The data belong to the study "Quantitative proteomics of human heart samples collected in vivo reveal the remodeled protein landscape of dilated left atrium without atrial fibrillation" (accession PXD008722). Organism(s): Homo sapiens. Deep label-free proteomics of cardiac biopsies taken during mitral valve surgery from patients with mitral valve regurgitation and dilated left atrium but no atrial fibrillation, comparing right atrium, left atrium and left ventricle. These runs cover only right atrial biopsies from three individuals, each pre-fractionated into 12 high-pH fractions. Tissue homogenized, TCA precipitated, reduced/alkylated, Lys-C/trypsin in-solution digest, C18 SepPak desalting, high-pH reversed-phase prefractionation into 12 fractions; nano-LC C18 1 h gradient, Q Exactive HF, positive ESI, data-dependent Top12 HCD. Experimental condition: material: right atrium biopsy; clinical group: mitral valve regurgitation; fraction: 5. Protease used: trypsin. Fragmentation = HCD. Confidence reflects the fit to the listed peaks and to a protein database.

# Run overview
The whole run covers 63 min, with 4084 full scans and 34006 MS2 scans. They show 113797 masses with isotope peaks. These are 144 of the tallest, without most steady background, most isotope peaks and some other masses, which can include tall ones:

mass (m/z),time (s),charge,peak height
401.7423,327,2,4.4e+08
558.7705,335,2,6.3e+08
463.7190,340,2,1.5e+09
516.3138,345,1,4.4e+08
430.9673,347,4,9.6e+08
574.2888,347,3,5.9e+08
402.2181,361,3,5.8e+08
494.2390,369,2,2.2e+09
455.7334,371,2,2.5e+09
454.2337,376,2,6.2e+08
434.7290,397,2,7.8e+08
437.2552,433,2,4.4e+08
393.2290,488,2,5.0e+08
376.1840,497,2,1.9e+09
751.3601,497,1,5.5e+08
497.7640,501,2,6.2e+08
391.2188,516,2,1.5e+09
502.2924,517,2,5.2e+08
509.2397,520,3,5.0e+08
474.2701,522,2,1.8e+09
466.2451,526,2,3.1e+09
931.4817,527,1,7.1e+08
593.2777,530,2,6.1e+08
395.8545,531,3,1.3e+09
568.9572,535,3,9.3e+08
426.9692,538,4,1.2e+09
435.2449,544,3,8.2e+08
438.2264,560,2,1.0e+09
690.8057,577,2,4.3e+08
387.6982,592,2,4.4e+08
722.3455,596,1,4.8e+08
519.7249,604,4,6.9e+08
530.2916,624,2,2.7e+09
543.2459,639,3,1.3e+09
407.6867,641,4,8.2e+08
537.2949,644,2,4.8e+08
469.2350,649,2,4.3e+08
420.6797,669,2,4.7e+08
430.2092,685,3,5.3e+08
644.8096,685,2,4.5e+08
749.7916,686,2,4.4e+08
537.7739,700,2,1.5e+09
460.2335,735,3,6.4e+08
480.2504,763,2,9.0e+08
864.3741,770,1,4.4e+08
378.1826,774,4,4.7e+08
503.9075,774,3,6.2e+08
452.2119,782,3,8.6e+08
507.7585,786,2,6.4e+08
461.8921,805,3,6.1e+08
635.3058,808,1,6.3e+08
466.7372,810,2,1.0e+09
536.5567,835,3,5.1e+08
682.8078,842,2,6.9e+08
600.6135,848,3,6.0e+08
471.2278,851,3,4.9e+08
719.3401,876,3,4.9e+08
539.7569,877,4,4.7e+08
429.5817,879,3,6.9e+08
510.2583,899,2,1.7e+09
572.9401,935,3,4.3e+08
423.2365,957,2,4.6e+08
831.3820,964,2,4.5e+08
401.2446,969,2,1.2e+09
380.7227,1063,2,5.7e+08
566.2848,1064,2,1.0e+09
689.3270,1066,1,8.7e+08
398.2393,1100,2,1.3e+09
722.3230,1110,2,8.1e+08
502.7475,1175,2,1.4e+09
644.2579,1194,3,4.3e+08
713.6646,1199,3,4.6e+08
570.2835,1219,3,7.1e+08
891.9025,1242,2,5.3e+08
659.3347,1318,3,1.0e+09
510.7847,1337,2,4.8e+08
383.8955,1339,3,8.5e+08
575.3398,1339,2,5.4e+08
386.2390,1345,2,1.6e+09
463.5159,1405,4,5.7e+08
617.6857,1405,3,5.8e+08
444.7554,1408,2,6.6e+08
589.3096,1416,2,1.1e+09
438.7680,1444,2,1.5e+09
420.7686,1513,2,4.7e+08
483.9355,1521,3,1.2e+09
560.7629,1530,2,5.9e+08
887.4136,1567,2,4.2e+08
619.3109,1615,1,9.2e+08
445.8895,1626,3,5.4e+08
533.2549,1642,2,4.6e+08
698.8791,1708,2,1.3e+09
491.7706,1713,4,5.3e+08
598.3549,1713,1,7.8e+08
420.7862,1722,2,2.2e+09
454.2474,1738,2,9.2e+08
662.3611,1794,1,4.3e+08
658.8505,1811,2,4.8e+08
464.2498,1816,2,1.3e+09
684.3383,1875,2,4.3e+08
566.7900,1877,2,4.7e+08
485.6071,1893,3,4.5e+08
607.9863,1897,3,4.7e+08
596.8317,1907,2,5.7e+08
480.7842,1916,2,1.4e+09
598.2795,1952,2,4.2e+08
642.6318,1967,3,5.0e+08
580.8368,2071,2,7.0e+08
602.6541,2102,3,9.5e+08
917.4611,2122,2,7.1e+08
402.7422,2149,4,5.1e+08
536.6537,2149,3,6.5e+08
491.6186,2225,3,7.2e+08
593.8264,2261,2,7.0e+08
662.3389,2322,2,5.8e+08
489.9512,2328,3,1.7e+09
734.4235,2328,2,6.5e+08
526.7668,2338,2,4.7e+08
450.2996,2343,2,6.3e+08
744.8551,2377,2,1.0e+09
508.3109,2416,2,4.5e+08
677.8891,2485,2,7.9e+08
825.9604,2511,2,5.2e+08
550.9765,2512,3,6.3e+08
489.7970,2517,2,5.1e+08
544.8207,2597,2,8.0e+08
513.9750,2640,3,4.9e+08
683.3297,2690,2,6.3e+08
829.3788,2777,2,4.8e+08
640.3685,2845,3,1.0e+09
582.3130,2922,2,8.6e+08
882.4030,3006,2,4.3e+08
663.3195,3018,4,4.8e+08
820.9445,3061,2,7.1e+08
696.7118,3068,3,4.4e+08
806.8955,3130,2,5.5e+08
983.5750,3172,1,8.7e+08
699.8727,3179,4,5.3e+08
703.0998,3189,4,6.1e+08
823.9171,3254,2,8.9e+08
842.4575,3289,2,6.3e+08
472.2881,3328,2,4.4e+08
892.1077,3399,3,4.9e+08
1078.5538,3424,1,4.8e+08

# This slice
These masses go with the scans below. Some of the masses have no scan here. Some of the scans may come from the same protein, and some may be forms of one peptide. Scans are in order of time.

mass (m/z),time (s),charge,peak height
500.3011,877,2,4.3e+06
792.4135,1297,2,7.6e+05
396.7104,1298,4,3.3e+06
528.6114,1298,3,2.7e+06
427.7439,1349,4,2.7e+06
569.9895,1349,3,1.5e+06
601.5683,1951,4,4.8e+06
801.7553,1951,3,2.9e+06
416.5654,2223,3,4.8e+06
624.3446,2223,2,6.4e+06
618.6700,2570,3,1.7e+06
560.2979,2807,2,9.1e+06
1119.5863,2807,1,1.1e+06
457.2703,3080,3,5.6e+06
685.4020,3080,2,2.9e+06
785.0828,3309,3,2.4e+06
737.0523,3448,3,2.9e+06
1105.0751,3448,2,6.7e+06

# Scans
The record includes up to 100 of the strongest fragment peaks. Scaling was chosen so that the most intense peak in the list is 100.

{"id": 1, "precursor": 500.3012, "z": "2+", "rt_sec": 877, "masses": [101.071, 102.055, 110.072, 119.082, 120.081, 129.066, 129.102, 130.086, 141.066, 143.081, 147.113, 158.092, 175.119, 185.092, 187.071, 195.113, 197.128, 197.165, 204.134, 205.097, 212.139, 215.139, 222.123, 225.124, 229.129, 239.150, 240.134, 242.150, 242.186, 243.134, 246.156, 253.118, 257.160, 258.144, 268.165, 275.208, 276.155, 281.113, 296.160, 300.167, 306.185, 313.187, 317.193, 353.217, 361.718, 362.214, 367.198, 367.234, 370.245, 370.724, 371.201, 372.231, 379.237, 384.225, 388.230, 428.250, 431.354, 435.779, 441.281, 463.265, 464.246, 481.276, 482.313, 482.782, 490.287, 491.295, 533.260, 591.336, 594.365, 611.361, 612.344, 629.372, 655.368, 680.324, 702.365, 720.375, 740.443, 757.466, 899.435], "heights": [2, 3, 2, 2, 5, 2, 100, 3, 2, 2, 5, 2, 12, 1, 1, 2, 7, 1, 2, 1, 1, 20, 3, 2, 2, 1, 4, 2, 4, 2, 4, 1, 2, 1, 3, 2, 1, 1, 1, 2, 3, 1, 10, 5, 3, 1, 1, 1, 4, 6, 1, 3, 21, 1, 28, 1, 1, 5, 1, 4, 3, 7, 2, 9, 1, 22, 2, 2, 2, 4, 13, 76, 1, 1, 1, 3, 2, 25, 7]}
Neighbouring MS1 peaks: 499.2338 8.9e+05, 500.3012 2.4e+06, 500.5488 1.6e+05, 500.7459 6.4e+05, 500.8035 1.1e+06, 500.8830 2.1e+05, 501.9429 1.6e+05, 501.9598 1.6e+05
Best hit: ELKQLAAAR
Probability correct: 99%
Also possible: -
Peak annotations: 629.372 is y6 | 388.230 is y4 | 757.466 is y7 | 491.295 is p-H2O++ | 379.237 is y7++ | 215.139 is a2 | 612.344 is y6-NH3 | 175.119 is y1 | 317.193 is y3 | 481.276 is b4-H2O | 370.724 is y7-NH3++ | 435.779 is y8++ | 353.217 is b3-H2O | 242.186 is LK internal | 246.156 is y2 | 370.245 is LKQ internal | 102.055 is a1 | 229.129 is y2-NH3 | 243.134 is b2 | 158.092 is y1-NH3 | 101.071 is imm. Q | 594.365 is b5-H2O | 242.150 is QL internal | 740.443 is y7-NH3 | 257.160 is KQ internal | 300.167 is y3-NH3 | 225.124 is b2-H2O | 143.081 is AA internal | 371.201 is y4-NH3 | 384.225 is QLAA internal | 441.281 is KQLA internal | 313.187 is QLA internal

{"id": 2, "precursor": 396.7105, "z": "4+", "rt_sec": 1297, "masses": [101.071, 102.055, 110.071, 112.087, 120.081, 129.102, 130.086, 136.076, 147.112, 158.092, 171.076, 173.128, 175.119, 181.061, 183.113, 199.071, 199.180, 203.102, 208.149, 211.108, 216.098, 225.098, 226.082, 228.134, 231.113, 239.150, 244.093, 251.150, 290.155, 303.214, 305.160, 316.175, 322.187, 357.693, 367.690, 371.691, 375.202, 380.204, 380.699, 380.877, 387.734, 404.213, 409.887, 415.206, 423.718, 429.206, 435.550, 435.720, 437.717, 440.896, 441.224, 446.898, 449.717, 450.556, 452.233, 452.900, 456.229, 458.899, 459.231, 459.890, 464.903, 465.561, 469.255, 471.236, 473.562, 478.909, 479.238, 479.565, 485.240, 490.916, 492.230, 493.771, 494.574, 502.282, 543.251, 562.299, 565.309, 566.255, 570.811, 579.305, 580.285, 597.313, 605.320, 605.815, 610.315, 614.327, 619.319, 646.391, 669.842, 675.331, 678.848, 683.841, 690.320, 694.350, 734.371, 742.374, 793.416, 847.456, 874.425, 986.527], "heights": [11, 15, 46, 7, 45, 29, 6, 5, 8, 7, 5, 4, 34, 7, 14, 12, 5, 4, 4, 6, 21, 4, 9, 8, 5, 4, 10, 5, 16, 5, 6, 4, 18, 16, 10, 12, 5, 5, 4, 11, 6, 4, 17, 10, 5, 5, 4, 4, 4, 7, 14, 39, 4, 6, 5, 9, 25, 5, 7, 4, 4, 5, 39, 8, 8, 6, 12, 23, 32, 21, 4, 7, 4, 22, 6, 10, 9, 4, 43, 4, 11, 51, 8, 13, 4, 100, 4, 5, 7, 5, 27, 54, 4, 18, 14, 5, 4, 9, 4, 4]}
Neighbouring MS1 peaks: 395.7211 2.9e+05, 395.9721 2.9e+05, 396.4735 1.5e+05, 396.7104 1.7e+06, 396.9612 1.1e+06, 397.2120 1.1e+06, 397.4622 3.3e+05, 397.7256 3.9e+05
Best hit: LNESHRLHQFFR
Probability correct: 99%
Also possible: -
Peak annotations: 614.327 is y9++ | 597.313 is y4 | 110.071 is imm. H | 120.081 is imm. F | 570.811 is y8++ | 469.255 is y3 | 175.119 is y1 | 678.848 is y10++ | 502.282 is y7++ | 216.098 is NE-CO internal | 490.916 is y11+++ | 322.187 is y2 | 409.887 is y9+++ | 102.055 is imm. E | 734.371 is y5 | 605.815 is y9-NH3++ | 380.877 is y8+++ | 580.285 is y4-NH3 | 101.071 is imm. Q | 562.299 is y8-NH3++ | 244.093 is NE internal | 367.690 is y5++ | 847.456 is y6 | 452.900 is y10+++ | 226.082 is NE-H2O internal | 605.320 is y9-H2O++ | 228.134 is b2 | 493.771 is y7-NH3++ | 669.842 is y10-H2O++ | 112.087 is imm. R-NH3 | 158.092 is y1-NH3 | 211.108 is b2-NH3 | 305.160 is y2-NH3 | 452.233 is y3-NH3 | 251.150 is LH internal | 579.305 is y4-H2O | 986.527 is y7-NH3 | 225.098 is SH internal

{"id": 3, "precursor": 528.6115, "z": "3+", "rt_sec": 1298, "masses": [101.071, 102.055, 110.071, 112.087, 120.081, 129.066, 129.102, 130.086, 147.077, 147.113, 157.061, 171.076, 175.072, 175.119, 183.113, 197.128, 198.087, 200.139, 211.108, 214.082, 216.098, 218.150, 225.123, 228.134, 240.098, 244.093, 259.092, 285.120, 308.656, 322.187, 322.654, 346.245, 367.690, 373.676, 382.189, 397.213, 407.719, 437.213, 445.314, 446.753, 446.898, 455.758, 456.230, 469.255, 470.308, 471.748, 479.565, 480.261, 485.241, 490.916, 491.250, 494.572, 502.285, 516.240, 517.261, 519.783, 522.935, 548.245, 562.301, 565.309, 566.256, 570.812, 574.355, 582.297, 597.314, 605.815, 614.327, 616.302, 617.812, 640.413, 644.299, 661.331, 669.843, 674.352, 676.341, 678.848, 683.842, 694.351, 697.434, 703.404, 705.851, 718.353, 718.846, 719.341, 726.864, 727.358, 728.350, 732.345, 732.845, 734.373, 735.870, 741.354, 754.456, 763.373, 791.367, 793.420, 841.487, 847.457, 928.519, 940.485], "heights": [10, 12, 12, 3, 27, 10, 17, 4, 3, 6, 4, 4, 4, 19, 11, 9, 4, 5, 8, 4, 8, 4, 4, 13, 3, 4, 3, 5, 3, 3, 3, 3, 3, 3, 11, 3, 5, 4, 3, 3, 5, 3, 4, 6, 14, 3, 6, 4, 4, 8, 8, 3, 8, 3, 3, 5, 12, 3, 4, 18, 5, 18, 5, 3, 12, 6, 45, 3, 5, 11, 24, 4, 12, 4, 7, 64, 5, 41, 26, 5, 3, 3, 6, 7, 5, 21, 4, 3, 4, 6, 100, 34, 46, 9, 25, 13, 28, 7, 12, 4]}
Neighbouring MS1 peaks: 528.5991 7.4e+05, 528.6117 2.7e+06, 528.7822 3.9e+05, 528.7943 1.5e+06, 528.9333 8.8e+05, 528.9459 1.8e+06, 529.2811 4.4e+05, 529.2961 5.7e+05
Same neutral mass as scan 2, in a different charge state and at about the same time. The peaks in common include scan 2's y5, y5++, y6, y7++, y8++, y9++, y10++ and y11+++.
Best hit: LNESHRLHQFFR
Probability correct: 99%
Also possible: -
Peak annotations: 735.870 is y11++ | 678.848 is y10++ | 614.327 is y9++ | 120.081 is imm. F | 727.358 is y11-NH3++ | 175.119 is y1 | 570.812 is y8++ | 228.134 is b2 | 522.935 is p-NH3+++ | 669.843 is y10-H2O++ | 102.055 is imm. E | 597.314 is y4 | 110.071 is imm. H | 101.071 is imm. Q | 491.250 is y11+++ iso1 | 502.285 is y7++ | 211.108 is b2-NH3 | 490.916 is y11+++ | 216.098 is NE-CO internal | 847.457 is y6 | 605.815 is y9-NH3++ | 469.255 is y3 | 734.373 is y5 | 726.864 is y11-H2O++ | 200.139 is a2 | 562.301 is y8-NH3++ | 244.093 is NE internal | 367.690 is y5++ | 112.087 is imm. R-NH3 | 322.187 is y2

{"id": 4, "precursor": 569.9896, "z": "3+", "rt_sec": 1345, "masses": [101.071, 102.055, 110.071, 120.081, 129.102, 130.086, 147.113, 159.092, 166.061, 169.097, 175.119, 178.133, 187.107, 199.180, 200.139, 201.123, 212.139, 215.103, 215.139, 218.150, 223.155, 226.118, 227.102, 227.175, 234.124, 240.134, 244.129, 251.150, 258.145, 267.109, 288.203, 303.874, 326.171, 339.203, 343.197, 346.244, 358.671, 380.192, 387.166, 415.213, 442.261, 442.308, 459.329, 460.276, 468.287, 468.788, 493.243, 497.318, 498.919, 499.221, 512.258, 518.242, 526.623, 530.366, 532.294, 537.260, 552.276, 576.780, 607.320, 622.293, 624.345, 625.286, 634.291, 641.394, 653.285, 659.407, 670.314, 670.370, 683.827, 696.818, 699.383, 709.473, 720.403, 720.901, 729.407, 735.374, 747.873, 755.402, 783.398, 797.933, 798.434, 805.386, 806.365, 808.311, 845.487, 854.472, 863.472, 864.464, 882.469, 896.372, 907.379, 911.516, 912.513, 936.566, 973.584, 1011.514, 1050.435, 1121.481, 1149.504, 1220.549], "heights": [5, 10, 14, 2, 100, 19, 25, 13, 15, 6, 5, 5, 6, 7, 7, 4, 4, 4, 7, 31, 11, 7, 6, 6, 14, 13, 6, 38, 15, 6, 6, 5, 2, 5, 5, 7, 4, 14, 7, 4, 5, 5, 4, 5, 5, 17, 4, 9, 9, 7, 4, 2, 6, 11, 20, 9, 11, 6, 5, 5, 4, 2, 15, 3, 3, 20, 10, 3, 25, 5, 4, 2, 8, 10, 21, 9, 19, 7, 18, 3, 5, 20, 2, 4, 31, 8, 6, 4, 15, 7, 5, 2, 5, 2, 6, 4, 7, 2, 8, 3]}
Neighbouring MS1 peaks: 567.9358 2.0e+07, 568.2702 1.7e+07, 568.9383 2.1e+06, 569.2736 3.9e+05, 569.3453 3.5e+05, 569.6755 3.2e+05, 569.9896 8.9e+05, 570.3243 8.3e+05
Best hit: LHELNQKWEALKAK
Probability correct: 99%
Also possible: -
Peak annotations: 129.102 is y1-H2O | 251.150 is b2 | 218.150 is y2 | 845.487 is y7 | 147.113 is y1 | 729.407 is y12++ | 532.294 is y13+++ | 659.407 is y6 | 130.086 is y1-NH3 | 380.192 is b3 | 110.071 is imm. H | 159.092 is imm. W | 223.155 is a2 | 530.366 is y5 | 102.055 is imm. E | 720.901 is y12-NH3++ | 735.374 is b6 | 720.403 is y12-H2O++ | 200.139 is y2-H2O | 387.166 is WEA internal | 346.244 is y3 | 863.472 is b7 | 973.584 is y8 | 101.071 is imm. Q | 607.320 is b5 | 798.434 is y13++ iso1 | 459.329 is y4 | 201.123 is y2-NH3 | 797.933 is y13++ | 641.394 is y6-H2O

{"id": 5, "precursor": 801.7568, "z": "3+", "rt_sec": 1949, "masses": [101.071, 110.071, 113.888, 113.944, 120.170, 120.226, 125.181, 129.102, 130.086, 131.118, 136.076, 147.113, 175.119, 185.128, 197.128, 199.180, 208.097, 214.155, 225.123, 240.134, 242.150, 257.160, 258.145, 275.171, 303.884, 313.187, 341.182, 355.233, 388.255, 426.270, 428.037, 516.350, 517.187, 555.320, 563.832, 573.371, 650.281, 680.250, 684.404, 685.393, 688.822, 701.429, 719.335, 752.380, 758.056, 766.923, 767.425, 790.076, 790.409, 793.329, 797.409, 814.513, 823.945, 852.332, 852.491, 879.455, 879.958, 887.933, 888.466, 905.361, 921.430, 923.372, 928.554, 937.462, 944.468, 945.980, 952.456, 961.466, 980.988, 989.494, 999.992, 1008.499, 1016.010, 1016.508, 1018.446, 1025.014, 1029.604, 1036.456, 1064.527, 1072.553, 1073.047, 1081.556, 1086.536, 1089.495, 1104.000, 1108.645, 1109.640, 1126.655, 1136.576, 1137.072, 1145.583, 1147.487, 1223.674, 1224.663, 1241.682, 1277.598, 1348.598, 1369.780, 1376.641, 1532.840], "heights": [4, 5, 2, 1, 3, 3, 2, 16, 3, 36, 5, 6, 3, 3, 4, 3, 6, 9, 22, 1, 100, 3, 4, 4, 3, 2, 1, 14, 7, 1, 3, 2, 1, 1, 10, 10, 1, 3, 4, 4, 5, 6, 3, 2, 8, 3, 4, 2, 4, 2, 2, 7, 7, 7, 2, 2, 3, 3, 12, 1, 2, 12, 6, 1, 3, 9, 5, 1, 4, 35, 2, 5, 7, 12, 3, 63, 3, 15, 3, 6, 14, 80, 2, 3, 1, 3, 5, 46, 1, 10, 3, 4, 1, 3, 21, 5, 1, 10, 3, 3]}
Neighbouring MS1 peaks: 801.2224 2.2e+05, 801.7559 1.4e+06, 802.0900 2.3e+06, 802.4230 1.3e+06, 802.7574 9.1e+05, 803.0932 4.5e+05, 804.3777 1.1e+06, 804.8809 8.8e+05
Best hit: LQIASDENYKDPTNLQGKLQK
Probability correct: 99%
Also possible: -
Peak annotations: 242.150 is b2 | 1081.556 is y19++ | 1025.014 is y18++ | 1126.655 is y10 | 989.494 is y17++ | 225.123 is b2-NH3 | 1241.682 is y11 | 129.102 is y1-H2O | 1073.047 is y19-NH3++ | 355.233 is b3 | 888.466 is y15++ | 1016.508 is y18-NH3++ | 573.371 is y5 | 1137.072 is y20-NH3++ | 563.832 is y10++ | 1369.780 is y12 | 214.155 is a2 | 945.980 is y16++ | 823.945 is y14++ | 388.255 is y3 | 814.513 is y7 | 1016.010 is y18-H2O++ | 701.429 is y6 | 1072.553 is y19-H2O++ | 147.113 is y1 | 928.554 is y8 | 1277.598 is b11 | 1008.499 is b18++ | 136.076 is imm. Y | 684.404 is y6-NH3 | 980.988 is y17-NH3++ | 685.393 is y12++ | 275.171 is y2 | 258.145 is y2-NH3 | 101.071 is imm. Q | 767.425 is y13++ iso1 | 130.086 is y1-NH3 | 185.128 is IA internal | 257.160 is y2-H2O | 1224.663 is y11-NH3 | 1029.604 is y9 | 766.923 is y13++ | 1108.645 is y10-H2O | 879.958 is y15-NH3++ | 1145.583 is y20++ | 1532.840 is y13 | 313.187 is QIA internal | 999.992 is b18-NH3++ | 516.350 is y4 | 879.455 is y15-H2O++ | 426.270 is b4 | 341.182 is KDP internal | 1136.576 is y20-H2O++ | 937.462 is y16-NH3++ | 555.320 is y10-NH3++ | 1223.674 is y11-H2O

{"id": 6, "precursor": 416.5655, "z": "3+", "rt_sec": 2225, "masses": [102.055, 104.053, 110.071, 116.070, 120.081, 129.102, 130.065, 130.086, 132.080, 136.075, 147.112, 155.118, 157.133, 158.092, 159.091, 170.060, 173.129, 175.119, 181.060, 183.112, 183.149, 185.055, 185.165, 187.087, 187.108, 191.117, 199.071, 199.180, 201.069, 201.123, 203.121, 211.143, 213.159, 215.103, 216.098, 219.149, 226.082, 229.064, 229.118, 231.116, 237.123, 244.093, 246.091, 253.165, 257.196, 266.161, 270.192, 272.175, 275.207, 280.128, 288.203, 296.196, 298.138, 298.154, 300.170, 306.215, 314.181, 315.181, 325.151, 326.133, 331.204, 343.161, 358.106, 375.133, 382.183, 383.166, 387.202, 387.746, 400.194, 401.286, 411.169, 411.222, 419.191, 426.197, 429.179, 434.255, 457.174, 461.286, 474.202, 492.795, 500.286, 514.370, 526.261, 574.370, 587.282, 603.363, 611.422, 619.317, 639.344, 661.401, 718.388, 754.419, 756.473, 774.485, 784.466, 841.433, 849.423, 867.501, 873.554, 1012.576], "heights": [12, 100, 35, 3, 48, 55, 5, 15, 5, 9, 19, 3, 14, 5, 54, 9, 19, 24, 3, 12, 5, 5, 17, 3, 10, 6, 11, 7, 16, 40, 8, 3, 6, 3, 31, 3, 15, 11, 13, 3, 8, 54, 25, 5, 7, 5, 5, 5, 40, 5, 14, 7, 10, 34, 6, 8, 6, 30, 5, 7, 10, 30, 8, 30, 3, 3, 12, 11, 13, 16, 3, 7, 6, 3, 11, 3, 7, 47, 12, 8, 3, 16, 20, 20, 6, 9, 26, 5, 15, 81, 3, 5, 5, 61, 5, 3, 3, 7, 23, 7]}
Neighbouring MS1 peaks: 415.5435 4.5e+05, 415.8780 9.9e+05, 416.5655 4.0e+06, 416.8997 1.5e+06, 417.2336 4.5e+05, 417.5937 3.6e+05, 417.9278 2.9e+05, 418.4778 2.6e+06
Best hit: MNEVISLWKK
Probability correct: 99%
Also possible: -
Peak annotations: 104.053 is imm. M | 661.401 is y5 | 774.485 is y6 | 129.102 is y1-H2O | 159.091 is imm. W | 461.286 is y3 | 275.207 is y2 | 343.161 is NEV internal | 375.133 is b3 | 246.091 is b2 | 873.554 is y7 | 574.370 is y4 | 147.112 is y1 | 130.086 is y1-NH3 | 474.202 is b4 | 102.055 is imm. E | 387.202 is SLW internal | 229.064 is b2-NH3 | 387.746 is y6++ | 331.204 is y5++ | 358.106 is b3-NH3 | 492.795 is y8-H2O++ | 457.174 is b4-NH3 | 257.196 is y2-H2O | 587.282 is b5 | 756.473 is y6-H2O | 325.151 is NEV-H2O internal | 500.286 is ISLW internal
Likely co-fragmented peptide: KANPDLPILIR (3+, m/z 417.26): 175.119 is y1 | 288.203 is y2 | 314.181 is b3 | 401.286 is y3 | 514.370 is y4 | 526.261 is b5 | 611.422 is y5 | 639.344 is b6

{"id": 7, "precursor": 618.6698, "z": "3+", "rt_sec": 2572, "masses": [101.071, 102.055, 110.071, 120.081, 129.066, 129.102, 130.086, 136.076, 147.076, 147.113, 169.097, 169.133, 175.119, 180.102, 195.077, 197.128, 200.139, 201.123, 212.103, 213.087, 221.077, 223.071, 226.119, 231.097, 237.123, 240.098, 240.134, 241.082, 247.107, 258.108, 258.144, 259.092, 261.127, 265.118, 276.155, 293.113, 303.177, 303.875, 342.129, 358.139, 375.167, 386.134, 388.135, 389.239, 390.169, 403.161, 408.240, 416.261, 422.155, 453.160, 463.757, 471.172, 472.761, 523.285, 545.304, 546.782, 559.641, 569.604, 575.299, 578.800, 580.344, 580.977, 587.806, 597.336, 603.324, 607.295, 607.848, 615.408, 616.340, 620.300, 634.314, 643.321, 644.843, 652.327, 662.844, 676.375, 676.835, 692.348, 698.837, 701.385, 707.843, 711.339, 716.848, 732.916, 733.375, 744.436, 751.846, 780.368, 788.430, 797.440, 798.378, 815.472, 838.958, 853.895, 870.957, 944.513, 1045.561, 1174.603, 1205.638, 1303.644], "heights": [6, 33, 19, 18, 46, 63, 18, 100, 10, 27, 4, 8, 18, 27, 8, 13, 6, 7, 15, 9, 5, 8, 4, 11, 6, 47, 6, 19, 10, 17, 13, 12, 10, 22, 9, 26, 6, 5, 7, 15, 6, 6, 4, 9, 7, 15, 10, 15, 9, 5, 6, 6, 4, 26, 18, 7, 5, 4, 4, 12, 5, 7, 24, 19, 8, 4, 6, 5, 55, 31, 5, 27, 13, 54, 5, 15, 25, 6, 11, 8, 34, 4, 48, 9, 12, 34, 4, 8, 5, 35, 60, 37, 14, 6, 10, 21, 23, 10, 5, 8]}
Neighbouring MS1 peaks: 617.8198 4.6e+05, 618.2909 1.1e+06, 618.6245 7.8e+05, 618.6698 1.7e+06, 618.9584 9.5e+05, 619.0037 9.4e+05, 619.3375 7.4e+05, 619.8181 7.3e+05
Best hit: LM(+15.99)ELHRQWELLLEK
Probability correct: 99%
Also possible: -
Peak annotations: 129.102 is y1-H2O | 797.440 is y12++ | 102.055 is imm. E | 620.300 is b9++ | 147.113 is y1 | 676.835 is b10++ | 110.071 is imm. H | 597.336 is p-CH4SO+++ | 130.086 is y1-NH3 | 676.375 is y10++ | 838.958 is y13-CH4SO++ | 258.144 is y2-H2O | 197.128 is b2-CH4SO | 870.957 is y13++ | 261.127 is b2 | 276.155 is y2 | 732.916 is y11++ | 389.239 is y3 | 390.169 is b3 | 580.977 is y13+++ | 607.848 is y9++ | 101.071 is imm. Q | 615.408 is y5 | 788.430 is y12-H2O++
Likely co-fragmented peptide: EQYEEETEAKAELQR (3+, m/z 618.29): 175.119 is y1 | 258.108 is b2 | 303.177 is y2 | 416.261 is y3 | 545.304 is y4 | 616.340 is y5 | 744.436 is y6 | 815.472 is y7 | 944.513 is y8 | 1045.561 is y9 | 1174.603 is y10 | 1303.644 is y11

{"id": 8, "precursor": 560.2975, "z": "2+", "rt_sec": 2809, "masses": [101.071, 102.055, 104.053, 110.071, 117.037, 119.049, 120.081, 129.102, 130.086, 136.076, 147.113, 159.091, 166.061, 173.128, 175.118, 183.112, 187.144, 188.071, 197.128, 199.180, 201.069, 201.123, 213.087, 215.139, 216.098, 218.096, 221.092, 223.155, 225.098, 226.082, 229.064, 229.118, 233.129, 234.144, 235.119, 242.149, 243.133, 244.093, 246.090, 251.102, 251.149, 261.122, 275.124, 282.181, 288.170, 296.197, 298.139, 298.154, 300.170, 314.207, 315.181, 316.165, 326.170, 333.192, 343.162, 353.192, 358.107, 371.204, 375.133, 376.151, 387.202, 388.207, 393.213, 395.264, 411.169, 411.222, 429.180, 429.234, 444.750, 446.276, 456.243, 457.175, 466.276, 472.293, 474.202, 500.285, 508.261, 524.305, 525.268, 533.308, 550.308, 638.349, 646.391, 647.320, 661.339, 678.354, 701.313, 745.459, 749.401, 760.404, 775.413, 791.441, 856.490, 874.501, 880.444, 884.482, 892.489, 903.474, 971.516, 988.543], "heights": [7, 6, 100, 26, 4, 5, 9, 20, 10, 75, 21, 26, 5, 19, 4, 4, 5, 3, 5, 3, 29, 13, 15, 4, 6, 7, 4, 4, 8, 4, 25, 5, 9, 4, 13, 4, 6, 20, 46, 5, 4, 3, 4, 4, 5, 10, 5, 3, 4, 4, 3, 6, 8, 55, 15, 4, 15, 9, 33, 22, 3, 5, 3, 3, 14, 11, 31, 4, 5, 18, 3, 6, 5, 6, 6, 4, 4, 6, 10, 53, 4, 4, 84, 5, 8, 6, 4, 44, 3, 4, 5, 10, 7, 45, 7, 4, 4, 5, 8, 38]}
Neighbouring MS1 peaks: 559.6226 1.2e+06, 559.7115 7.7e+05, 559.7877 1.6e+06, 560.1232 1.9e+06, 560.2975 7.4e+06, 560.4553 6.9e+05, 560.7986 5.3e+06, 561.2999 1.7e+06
Relative to scan 6, the neutral mass is about 128.09 Da lighter. The peaks in common include scan 6's b2, b3, b4 and y1. Shifted by that mass: scan 6's y3 to 333.192 (y2 here), y4 to 446.276 (y3 here), y5 to 533.308 (y4 here), y6 to 646.391 (y5 here), y7 to 745.459 (y6 here).
Best hit: MNEVISLWK
Probability correct: 99%
Also possible: -
Peak annotations: 104.053 is imm. M | 646.391 is y5 | 333.192 is y2 | 533.308 is y4 | 246.090 is b2 | 874.501 is y7 | 745.459 is y6 | 988.543 is y8 | 375.133 is b3 | 159.091 is imm. W | 229.064 is b2-NH3 | 147.113 is y1 | 129.102 is y1-H2O | 244.093 is NE internal | 173.128 is IS-CO internal | 446.276 is y3 | 358.107 is b3-NH3 | 343.162 is NEV internal | 201.123 is IS internal | 296.197 is ISL-H2O internal | 130.086 is y1-NH3 | 971.516 is y8-NH3 | 218.096 is a2 | 856.490 is y7-H2O | 316.165 is y2-NH3 | 102.055 is imm. E | 474.202 is b4 | 457.175 is b4-NH3 | 216.098 is NE-CO internal | 229.118 is EV internal | 314.207 is ISL internal | 183.112 is IS-H2O internal | 226.082 is NE-H2O internal | 300.170 is LW internal | 429.234 is EVIS internal | 500.285 is ISLW internal | 456.243 is NEVI internal | 315.181 is y2-H2O | 387.202 is SLW internal

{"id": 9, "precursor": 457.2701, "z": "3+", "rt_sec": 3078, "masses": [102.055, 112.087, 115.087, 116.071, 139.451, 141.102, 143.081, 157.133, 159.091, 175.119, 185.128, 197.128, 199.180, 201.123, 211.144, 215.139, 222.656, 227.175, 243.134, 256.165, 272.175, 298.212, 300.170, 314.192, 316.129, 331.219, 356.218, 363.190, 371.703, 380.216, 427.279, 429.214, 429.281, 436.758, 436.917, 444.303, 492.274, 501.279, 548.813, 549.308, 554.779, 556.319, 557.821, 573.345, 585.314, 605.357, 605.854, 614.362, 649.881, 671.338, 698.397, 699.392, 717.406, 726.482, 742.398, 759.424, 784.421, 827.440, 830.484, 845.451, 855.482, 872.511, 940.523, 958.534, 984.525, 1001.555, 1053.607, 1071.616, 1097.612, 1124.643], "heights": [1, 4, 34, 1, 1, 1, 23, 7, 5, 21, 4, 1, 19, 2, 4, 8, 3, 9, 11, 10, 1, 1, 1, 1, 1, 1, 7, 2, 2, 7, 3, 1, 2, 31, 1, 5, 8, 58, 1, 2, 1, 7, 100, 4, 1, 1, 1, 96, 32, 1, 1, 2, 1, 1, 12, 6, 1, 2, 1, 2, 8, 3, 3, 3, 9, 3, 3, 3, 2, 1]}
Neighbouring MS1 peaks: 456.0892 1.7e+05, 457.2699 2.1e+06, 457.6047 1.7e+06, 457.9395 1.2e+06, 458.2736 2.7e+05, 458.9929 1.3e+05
Best hit: AALLELWELRR
Probability correct: 99%
Also possible: -
Peak annotations: 557.821 is y8++ | 614.362 is y9++ | 501.279 is y7++ | 115.087 is a2 | 649.881 is y10++ | 436.758 is y6++ | 143.081 is b2 | 175.119 is y1 | 199.180 is LL-CO internal | 742.398 is y5-NH3 | 243.134 is LE internal | 256.165 is b3 | 227.175 is LL internal | 984.525 is y7-NH3 | 855.482 is y6-NH3 | 492.274 is y7-H2O++ | 215.139 is LE-CO internal | 380.216 is y5++ | 556.319 is y4-NH3 | 356.218 is LLE internal | 157.133 is AL-CO internal | 759.424 is y5 | 159.091 is imm. W | 444.303 is y3 | 112.087 is imm. R-NH3 | 573.345 is y4 | 185.128 is AL internal | 427.279 is y3-NH3 | 1001.555 is y7 | 872.511 is y6 | 222.656 is y3++ | 1097.612 is y8-NH3 | 549.308 is y8-NH3++ | 371.703 is y5-NH3++ | 298.212 is ALL internal | 605.854 is y9-NH3++ | 429.214 is ELW internal | 314.192 is y2-NH3 | 331.219 is y2 | 548.813 is y8-H2O++ | 605.357 is y9-H2O++ | 300.170 is LW internal | 102.055 is imm. E | 316.129 is WE internal | 585.314 is WELR internal | 272.175 is LW-CO internal

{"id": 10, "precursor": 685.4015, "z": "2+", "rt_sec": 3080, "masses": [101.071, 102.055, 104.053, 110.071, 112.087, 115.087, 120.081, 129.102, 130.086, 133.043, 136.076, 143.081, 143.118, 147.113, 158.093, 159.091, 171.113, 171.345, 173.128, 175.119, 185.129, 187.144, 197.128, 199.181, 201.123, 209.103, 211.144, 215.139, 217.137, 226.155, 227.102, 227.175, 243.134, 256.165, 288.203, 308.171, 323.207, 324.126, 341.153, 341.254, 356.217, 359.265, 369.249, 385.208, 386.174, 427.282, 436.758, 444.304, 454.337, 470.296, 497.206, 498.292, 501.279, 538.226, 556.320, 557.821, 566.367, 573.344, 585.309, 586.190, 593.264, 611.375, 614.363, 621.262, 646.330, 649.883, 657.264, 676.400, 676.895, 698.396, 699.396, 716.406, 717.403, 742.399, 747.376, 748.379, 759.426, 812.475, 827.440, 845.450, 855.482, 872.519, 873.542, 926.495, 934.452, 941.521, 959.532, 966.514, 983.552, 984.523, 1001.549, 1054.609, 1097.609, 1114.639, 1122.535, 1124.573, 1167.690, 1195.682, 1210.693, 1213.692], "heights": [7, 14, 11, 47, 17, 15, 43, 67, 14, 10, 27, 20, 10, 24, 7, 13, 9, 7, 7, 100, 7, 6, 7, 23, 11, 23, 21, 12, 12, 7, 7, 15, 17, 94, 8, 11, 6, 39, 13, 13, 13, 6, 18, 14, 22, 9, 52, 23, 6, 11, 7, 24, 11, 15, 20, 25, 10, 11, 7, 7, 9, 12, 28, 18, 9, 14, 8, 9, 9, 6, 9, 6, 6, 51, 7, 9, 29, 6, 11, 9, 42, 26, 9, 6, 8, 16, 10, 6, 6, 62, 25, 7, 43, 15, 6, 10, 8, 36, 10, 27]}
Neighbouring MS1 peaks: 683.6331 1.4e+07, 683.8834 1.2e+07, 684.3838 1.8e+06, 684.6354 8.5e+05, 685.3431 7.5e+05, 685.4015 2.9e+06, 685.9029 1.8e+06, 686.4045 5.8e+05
The same neutral mass as scan 9, in a different charge state and at about the same time. The peaks in common include that scan's y4, y5, y6++, y7, y7++, y8++, y9++ and y10++.
Best hit: AALLELWELRR
Probability correct: 99%
Also possible: -
Peak annotations: 175.119 is y1 | 256.165 is b3 | 984.523 is y7-NH3 | 436.758 is y6++ | 742.399 is y5-NH3 | 1097.609 is y8-NH3 | 855.482 is y6-NH3 | 1195.682 is b10 | 759.426 is y5 | 614.363 is y9++ | 557.821 is y8++ | 1001.549 is y7 | 498.292 is b5 | 444.304 is y3 | 199.181 is LL-CO internal | 143.081 is b2 | 556.320 is y4-NH3 | 369.249 is b4 | 243.134 is LE internal | 112.087 is imm. R-NH3 | 1114.639 is y8 | 115.087 is a2 | 227.175 is LL internal | 649.883 is y10++ | 102.055 is imm. E | 356.217 is LLE internal | 159.091 is imm. W | 341.254 is a4 | 215.139 is LE-CO internal | 611.375 is b6 | 501.279 is y7++ | 573.344 is y4 | 470.296 is a5 | 1210.693 is y9-NH3 | 427.282 is y3-NH3 | 676.400 is p-H2O++ | 1167.690 is a10 | 185.129 is AL internal | 585.309 is WELR internal | 158.093 is y1-NH3 | 926.495 is b8

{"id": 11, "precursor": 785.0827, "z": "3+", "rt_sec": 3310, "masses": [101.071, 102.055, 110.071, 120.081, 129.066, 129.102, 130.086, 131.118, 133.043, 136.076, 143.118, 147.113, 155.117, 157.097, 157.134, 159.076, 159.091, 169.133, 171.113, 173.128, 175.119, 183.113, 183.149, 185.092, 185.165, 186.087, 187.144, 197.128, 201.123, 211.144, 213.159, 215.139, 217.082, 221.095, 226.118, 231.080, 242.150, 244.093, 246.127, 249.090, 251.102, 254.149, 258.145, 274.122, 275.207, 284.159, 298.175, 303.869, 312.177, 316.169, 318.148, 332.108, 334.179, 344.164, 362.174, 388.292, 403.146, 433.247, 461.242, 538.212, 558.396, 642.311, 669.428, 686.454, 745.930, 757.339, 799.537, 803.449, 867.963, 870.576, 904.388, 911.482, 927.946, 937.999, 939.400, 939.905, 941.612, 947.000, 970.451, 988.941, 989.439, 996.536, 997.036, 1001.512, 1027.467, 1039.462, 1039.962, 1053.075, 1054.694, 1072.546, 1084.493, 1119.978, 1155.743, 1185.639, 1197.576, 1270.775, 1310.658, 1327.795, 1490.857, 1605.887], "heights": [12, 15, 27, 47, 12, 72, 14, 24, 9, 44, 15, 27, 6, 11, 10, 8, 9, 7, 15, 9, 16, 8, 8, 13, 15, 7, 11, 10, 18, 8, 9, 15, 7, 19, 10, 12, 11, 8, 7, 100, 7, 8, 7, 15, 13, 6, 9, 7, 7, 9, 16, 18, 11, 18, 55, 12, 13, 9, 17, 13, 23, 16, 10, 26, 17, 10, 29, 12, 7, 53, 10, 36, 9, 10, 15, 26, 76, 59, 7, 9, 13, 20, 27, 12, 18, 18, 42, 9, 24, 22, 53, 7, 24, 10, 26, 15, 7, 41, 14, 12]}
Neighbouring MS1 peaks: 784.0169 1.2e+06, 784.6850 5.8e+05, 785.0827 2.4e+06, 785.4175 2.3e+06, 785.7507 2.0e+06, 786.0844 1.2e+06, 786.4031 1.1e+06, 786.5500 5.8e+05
Best hit: M(+15.99)TLVASEDYGDTLAAIQGLLKK
Probability correct: 99%
Also possible: -
Peak annotations: 249.090 is b2 | 941.612 is y9 | 129.102 is y1-H2O | 947.000 is y18++ | 362.174 is b3 | 870.576 is y8 | 136.076 is imm. Y | 1327.795 is y13 | 911.482 is y17++ | 799.537 is y7 | 147.113 is y1 | 997.036 is y19++ iso1 | 686.454 is y6 | 1155.743 is y11 | 1054.694 is y10 | 558.396 is y5 | 996.536 is y19++ | 221.095 is a2 | 344.164 is b3-H2O | 332.108 is SED internal | 745.930 is y14++ | 461.242 is b4 | 185.165 is LV-CO internal | 1270.775 is y12 | 215.139 is TL internal | 171.113 is VA internal | 102.055 is imm. E | 143.118 is VA-CO internal | 130.086 is y1-NH3 | 1490.857 is y14 | 403.146 is ASED internal | 185.092 is b2-CH4SO | 275.207 is y2 | 1605.887 is y15 | 388.292 is y3 | 231.080 is b2-H2O | 101.071 is imm. Q | 803.449 is y15++ | 334.179 is a3 | 187.144 is TL-CO internal | 242.150 is IQ internal | 937.999 is y18-H2O++ | 669.428 is y6-NH3 | 197.128 is TL-H2O internal | 298.175 is b3-CH4SO | 213.159 is LV internal | 1053.075 is y20++ | 433.247 is a4 | 159.076 is AS internal | 217.082 is SE internal | 258.145 is VAS internal | 186.087 is QG internal | 867.963 is y16++

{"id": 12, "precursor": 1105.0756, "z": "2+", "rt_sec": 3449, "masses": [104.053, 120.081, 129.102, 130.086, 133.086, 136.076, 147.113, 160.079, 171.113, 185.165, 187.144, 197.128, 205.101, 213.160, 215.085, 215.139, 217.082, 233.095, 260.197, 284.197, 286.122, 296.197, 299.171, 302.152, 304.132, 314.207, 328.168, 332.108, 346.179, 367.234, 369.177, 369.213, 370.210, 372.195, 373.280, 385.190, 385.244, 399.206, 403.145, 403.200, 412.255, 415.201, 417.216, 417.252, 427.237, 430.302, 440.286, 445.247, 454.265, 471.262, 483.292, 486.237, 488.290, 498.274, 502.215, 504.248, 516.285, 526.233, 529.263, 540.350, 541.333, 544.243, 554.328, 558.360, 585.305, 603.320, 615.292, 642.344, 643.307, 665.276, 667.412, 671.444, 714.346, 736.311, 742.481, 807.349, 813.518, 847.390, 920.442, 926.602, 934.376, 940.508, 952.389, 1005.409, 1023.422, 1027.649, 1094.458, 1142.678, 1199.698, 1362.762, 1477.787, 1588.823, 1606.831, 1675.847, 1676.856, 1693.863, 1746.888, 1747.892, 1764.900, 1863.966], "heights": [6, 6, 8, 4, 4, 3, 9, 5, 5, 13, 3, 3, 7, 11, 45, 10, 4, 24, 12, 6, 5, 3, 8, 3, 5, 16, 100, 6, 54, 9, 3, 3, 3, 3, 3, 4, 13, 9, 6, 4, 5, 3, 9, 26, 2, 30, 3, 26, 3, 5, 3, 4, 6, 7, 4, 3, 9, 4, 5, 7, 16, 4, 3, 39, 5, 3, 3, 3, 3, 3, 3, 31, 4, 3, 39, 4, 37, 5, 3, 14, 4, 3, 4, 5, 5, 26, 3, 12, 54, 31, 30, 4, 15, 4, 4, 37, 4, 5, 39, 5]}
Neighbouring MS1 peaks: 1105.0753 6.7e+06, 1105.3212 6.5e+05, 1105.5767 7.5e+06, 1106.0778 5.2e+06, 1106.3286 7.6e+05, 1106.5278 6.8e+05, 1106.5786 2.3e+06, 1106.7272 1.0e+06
Best hit: MTLVASEDYGDTLAAIQGLLK
Probability correct: 99%
Also possible: -
Peak annotations: 328.168 is b3-H2O | 1199.698 is y12 | 346.179 is b3 | 215.085 is b2-H2O | 558.360 is y5 | 742.481 is y7 | 1764.900 is y17 | 813.518 is y8 | 1693.863 is y16 | 1362.762 is y13 | 671.444 is y6 | 430.302 is y4 | 1477.787 is y14 | 417.252 is a4 | 445.247 is b4 | 1027.649 is y10 | 233.095 is b2 | 314.207 is TLV internal | 541.333 is y5-NH3 | 1606.831 is y15 | 926.602 is y9 | 185.165 is LV-CO internal | 385.244 is TLVA internal | 1142.678 is y11 | 260.197 is y2 | 213.160 is LV internal | 215.139 is TL internal | 516.285 is b5 | 147.113 is y1 | 129.102 is y1-H2O | 299.171 is IQG internal | 498.274 is b5-H2O | 205.101 is a2 | 284.197 is LVA internal | 104.053 is imm. M | 488.290 is a5 | 332.108 is SED internal | 403.145 is ASED internal | 847.390 is b8 | 1747.892 is y17-H2O iso1 | 171.113 is VA internal | 1863.966 is y18 | 585.305 is b6-H2O | 412.255 is IQGL internal | 1676.856 is y16-H2O iso1 | 1746.888 is y17-H2O | 714.346 is b7-H2O | 1675.847 is y16-H2O | 130.086 is y1-NH3 | 217.082 is SE internal | 1588.823 is y15-H2O | 136.076 is imm. Y | 187.144 is TL-CO internal | 603.320 is b6 | 296.197 is TLV-H2O internal | 373.280 is y3 | 370.210 is AIQG internal | 197.128 is TL-H2O internal | 427.237 is b4-H2O

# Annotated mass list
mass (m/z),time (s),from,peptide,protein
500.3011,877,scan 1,ELKQLAAAR,SPTAN1
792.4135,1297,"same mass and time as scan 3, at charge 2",LNESHRLHQFFR,SPTAN1
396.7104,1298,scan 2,LNESHRLHQFFR,SPTAN1
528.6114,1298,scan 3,LNESHRLHQFFR,SPTAN1
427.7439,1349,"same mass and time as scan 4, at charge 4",LHELNQKWEALKAK,SPTAN1
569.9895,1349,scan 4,LHELNQKWEALKAK,SPTAN1
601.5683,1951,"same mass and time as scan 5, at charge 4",LQIASDENYKDPTNLQGKLQK,SPTAN1
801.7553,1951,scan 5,LQIASDENYKDPTNLQGKLQK,SPTAN1
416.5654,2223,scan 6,MNEVISLWKK,SPTAN1
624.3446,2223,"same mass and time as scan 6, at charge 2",MNEVISLWKK,SPTAN1
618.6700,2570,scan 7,LM(+15.99)ELHRQWELLLEK,SPTAN1
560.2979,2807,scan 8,MNEVISLWK,SPTAN1
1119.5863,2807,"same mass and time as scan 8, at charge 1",MNEVISLWK,SPTAN1
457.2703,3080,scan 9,AALLELWELRR,SPTAN1
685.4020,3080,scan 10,AALLELWELRR,SPTAN1
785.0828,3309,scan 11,M(+15.99)TLVASEDYGDTLAAIQGLLKK,SPTAN1
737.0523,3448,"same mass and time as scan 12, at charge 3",MTLVASEDYGDTLAAIQGLLK,SPTAN1
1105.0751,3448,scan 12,MTLVASEDYGDTLAAIQGLLK,SPTAN1

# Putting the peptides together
- Scans 1, 2, 3, 4, 5, 6, 7, 8, 9, 10, 11 and 12: 10 peptides of Spectrin alpha chain, non-erythrocytic 1 (SPTAN1, Q13813). These scans cover residues 64-84, 124-137, 450-460, 653-662, 865-878, 1760-1771, 1854-1862 and 1890-1911 of its 2472 residues.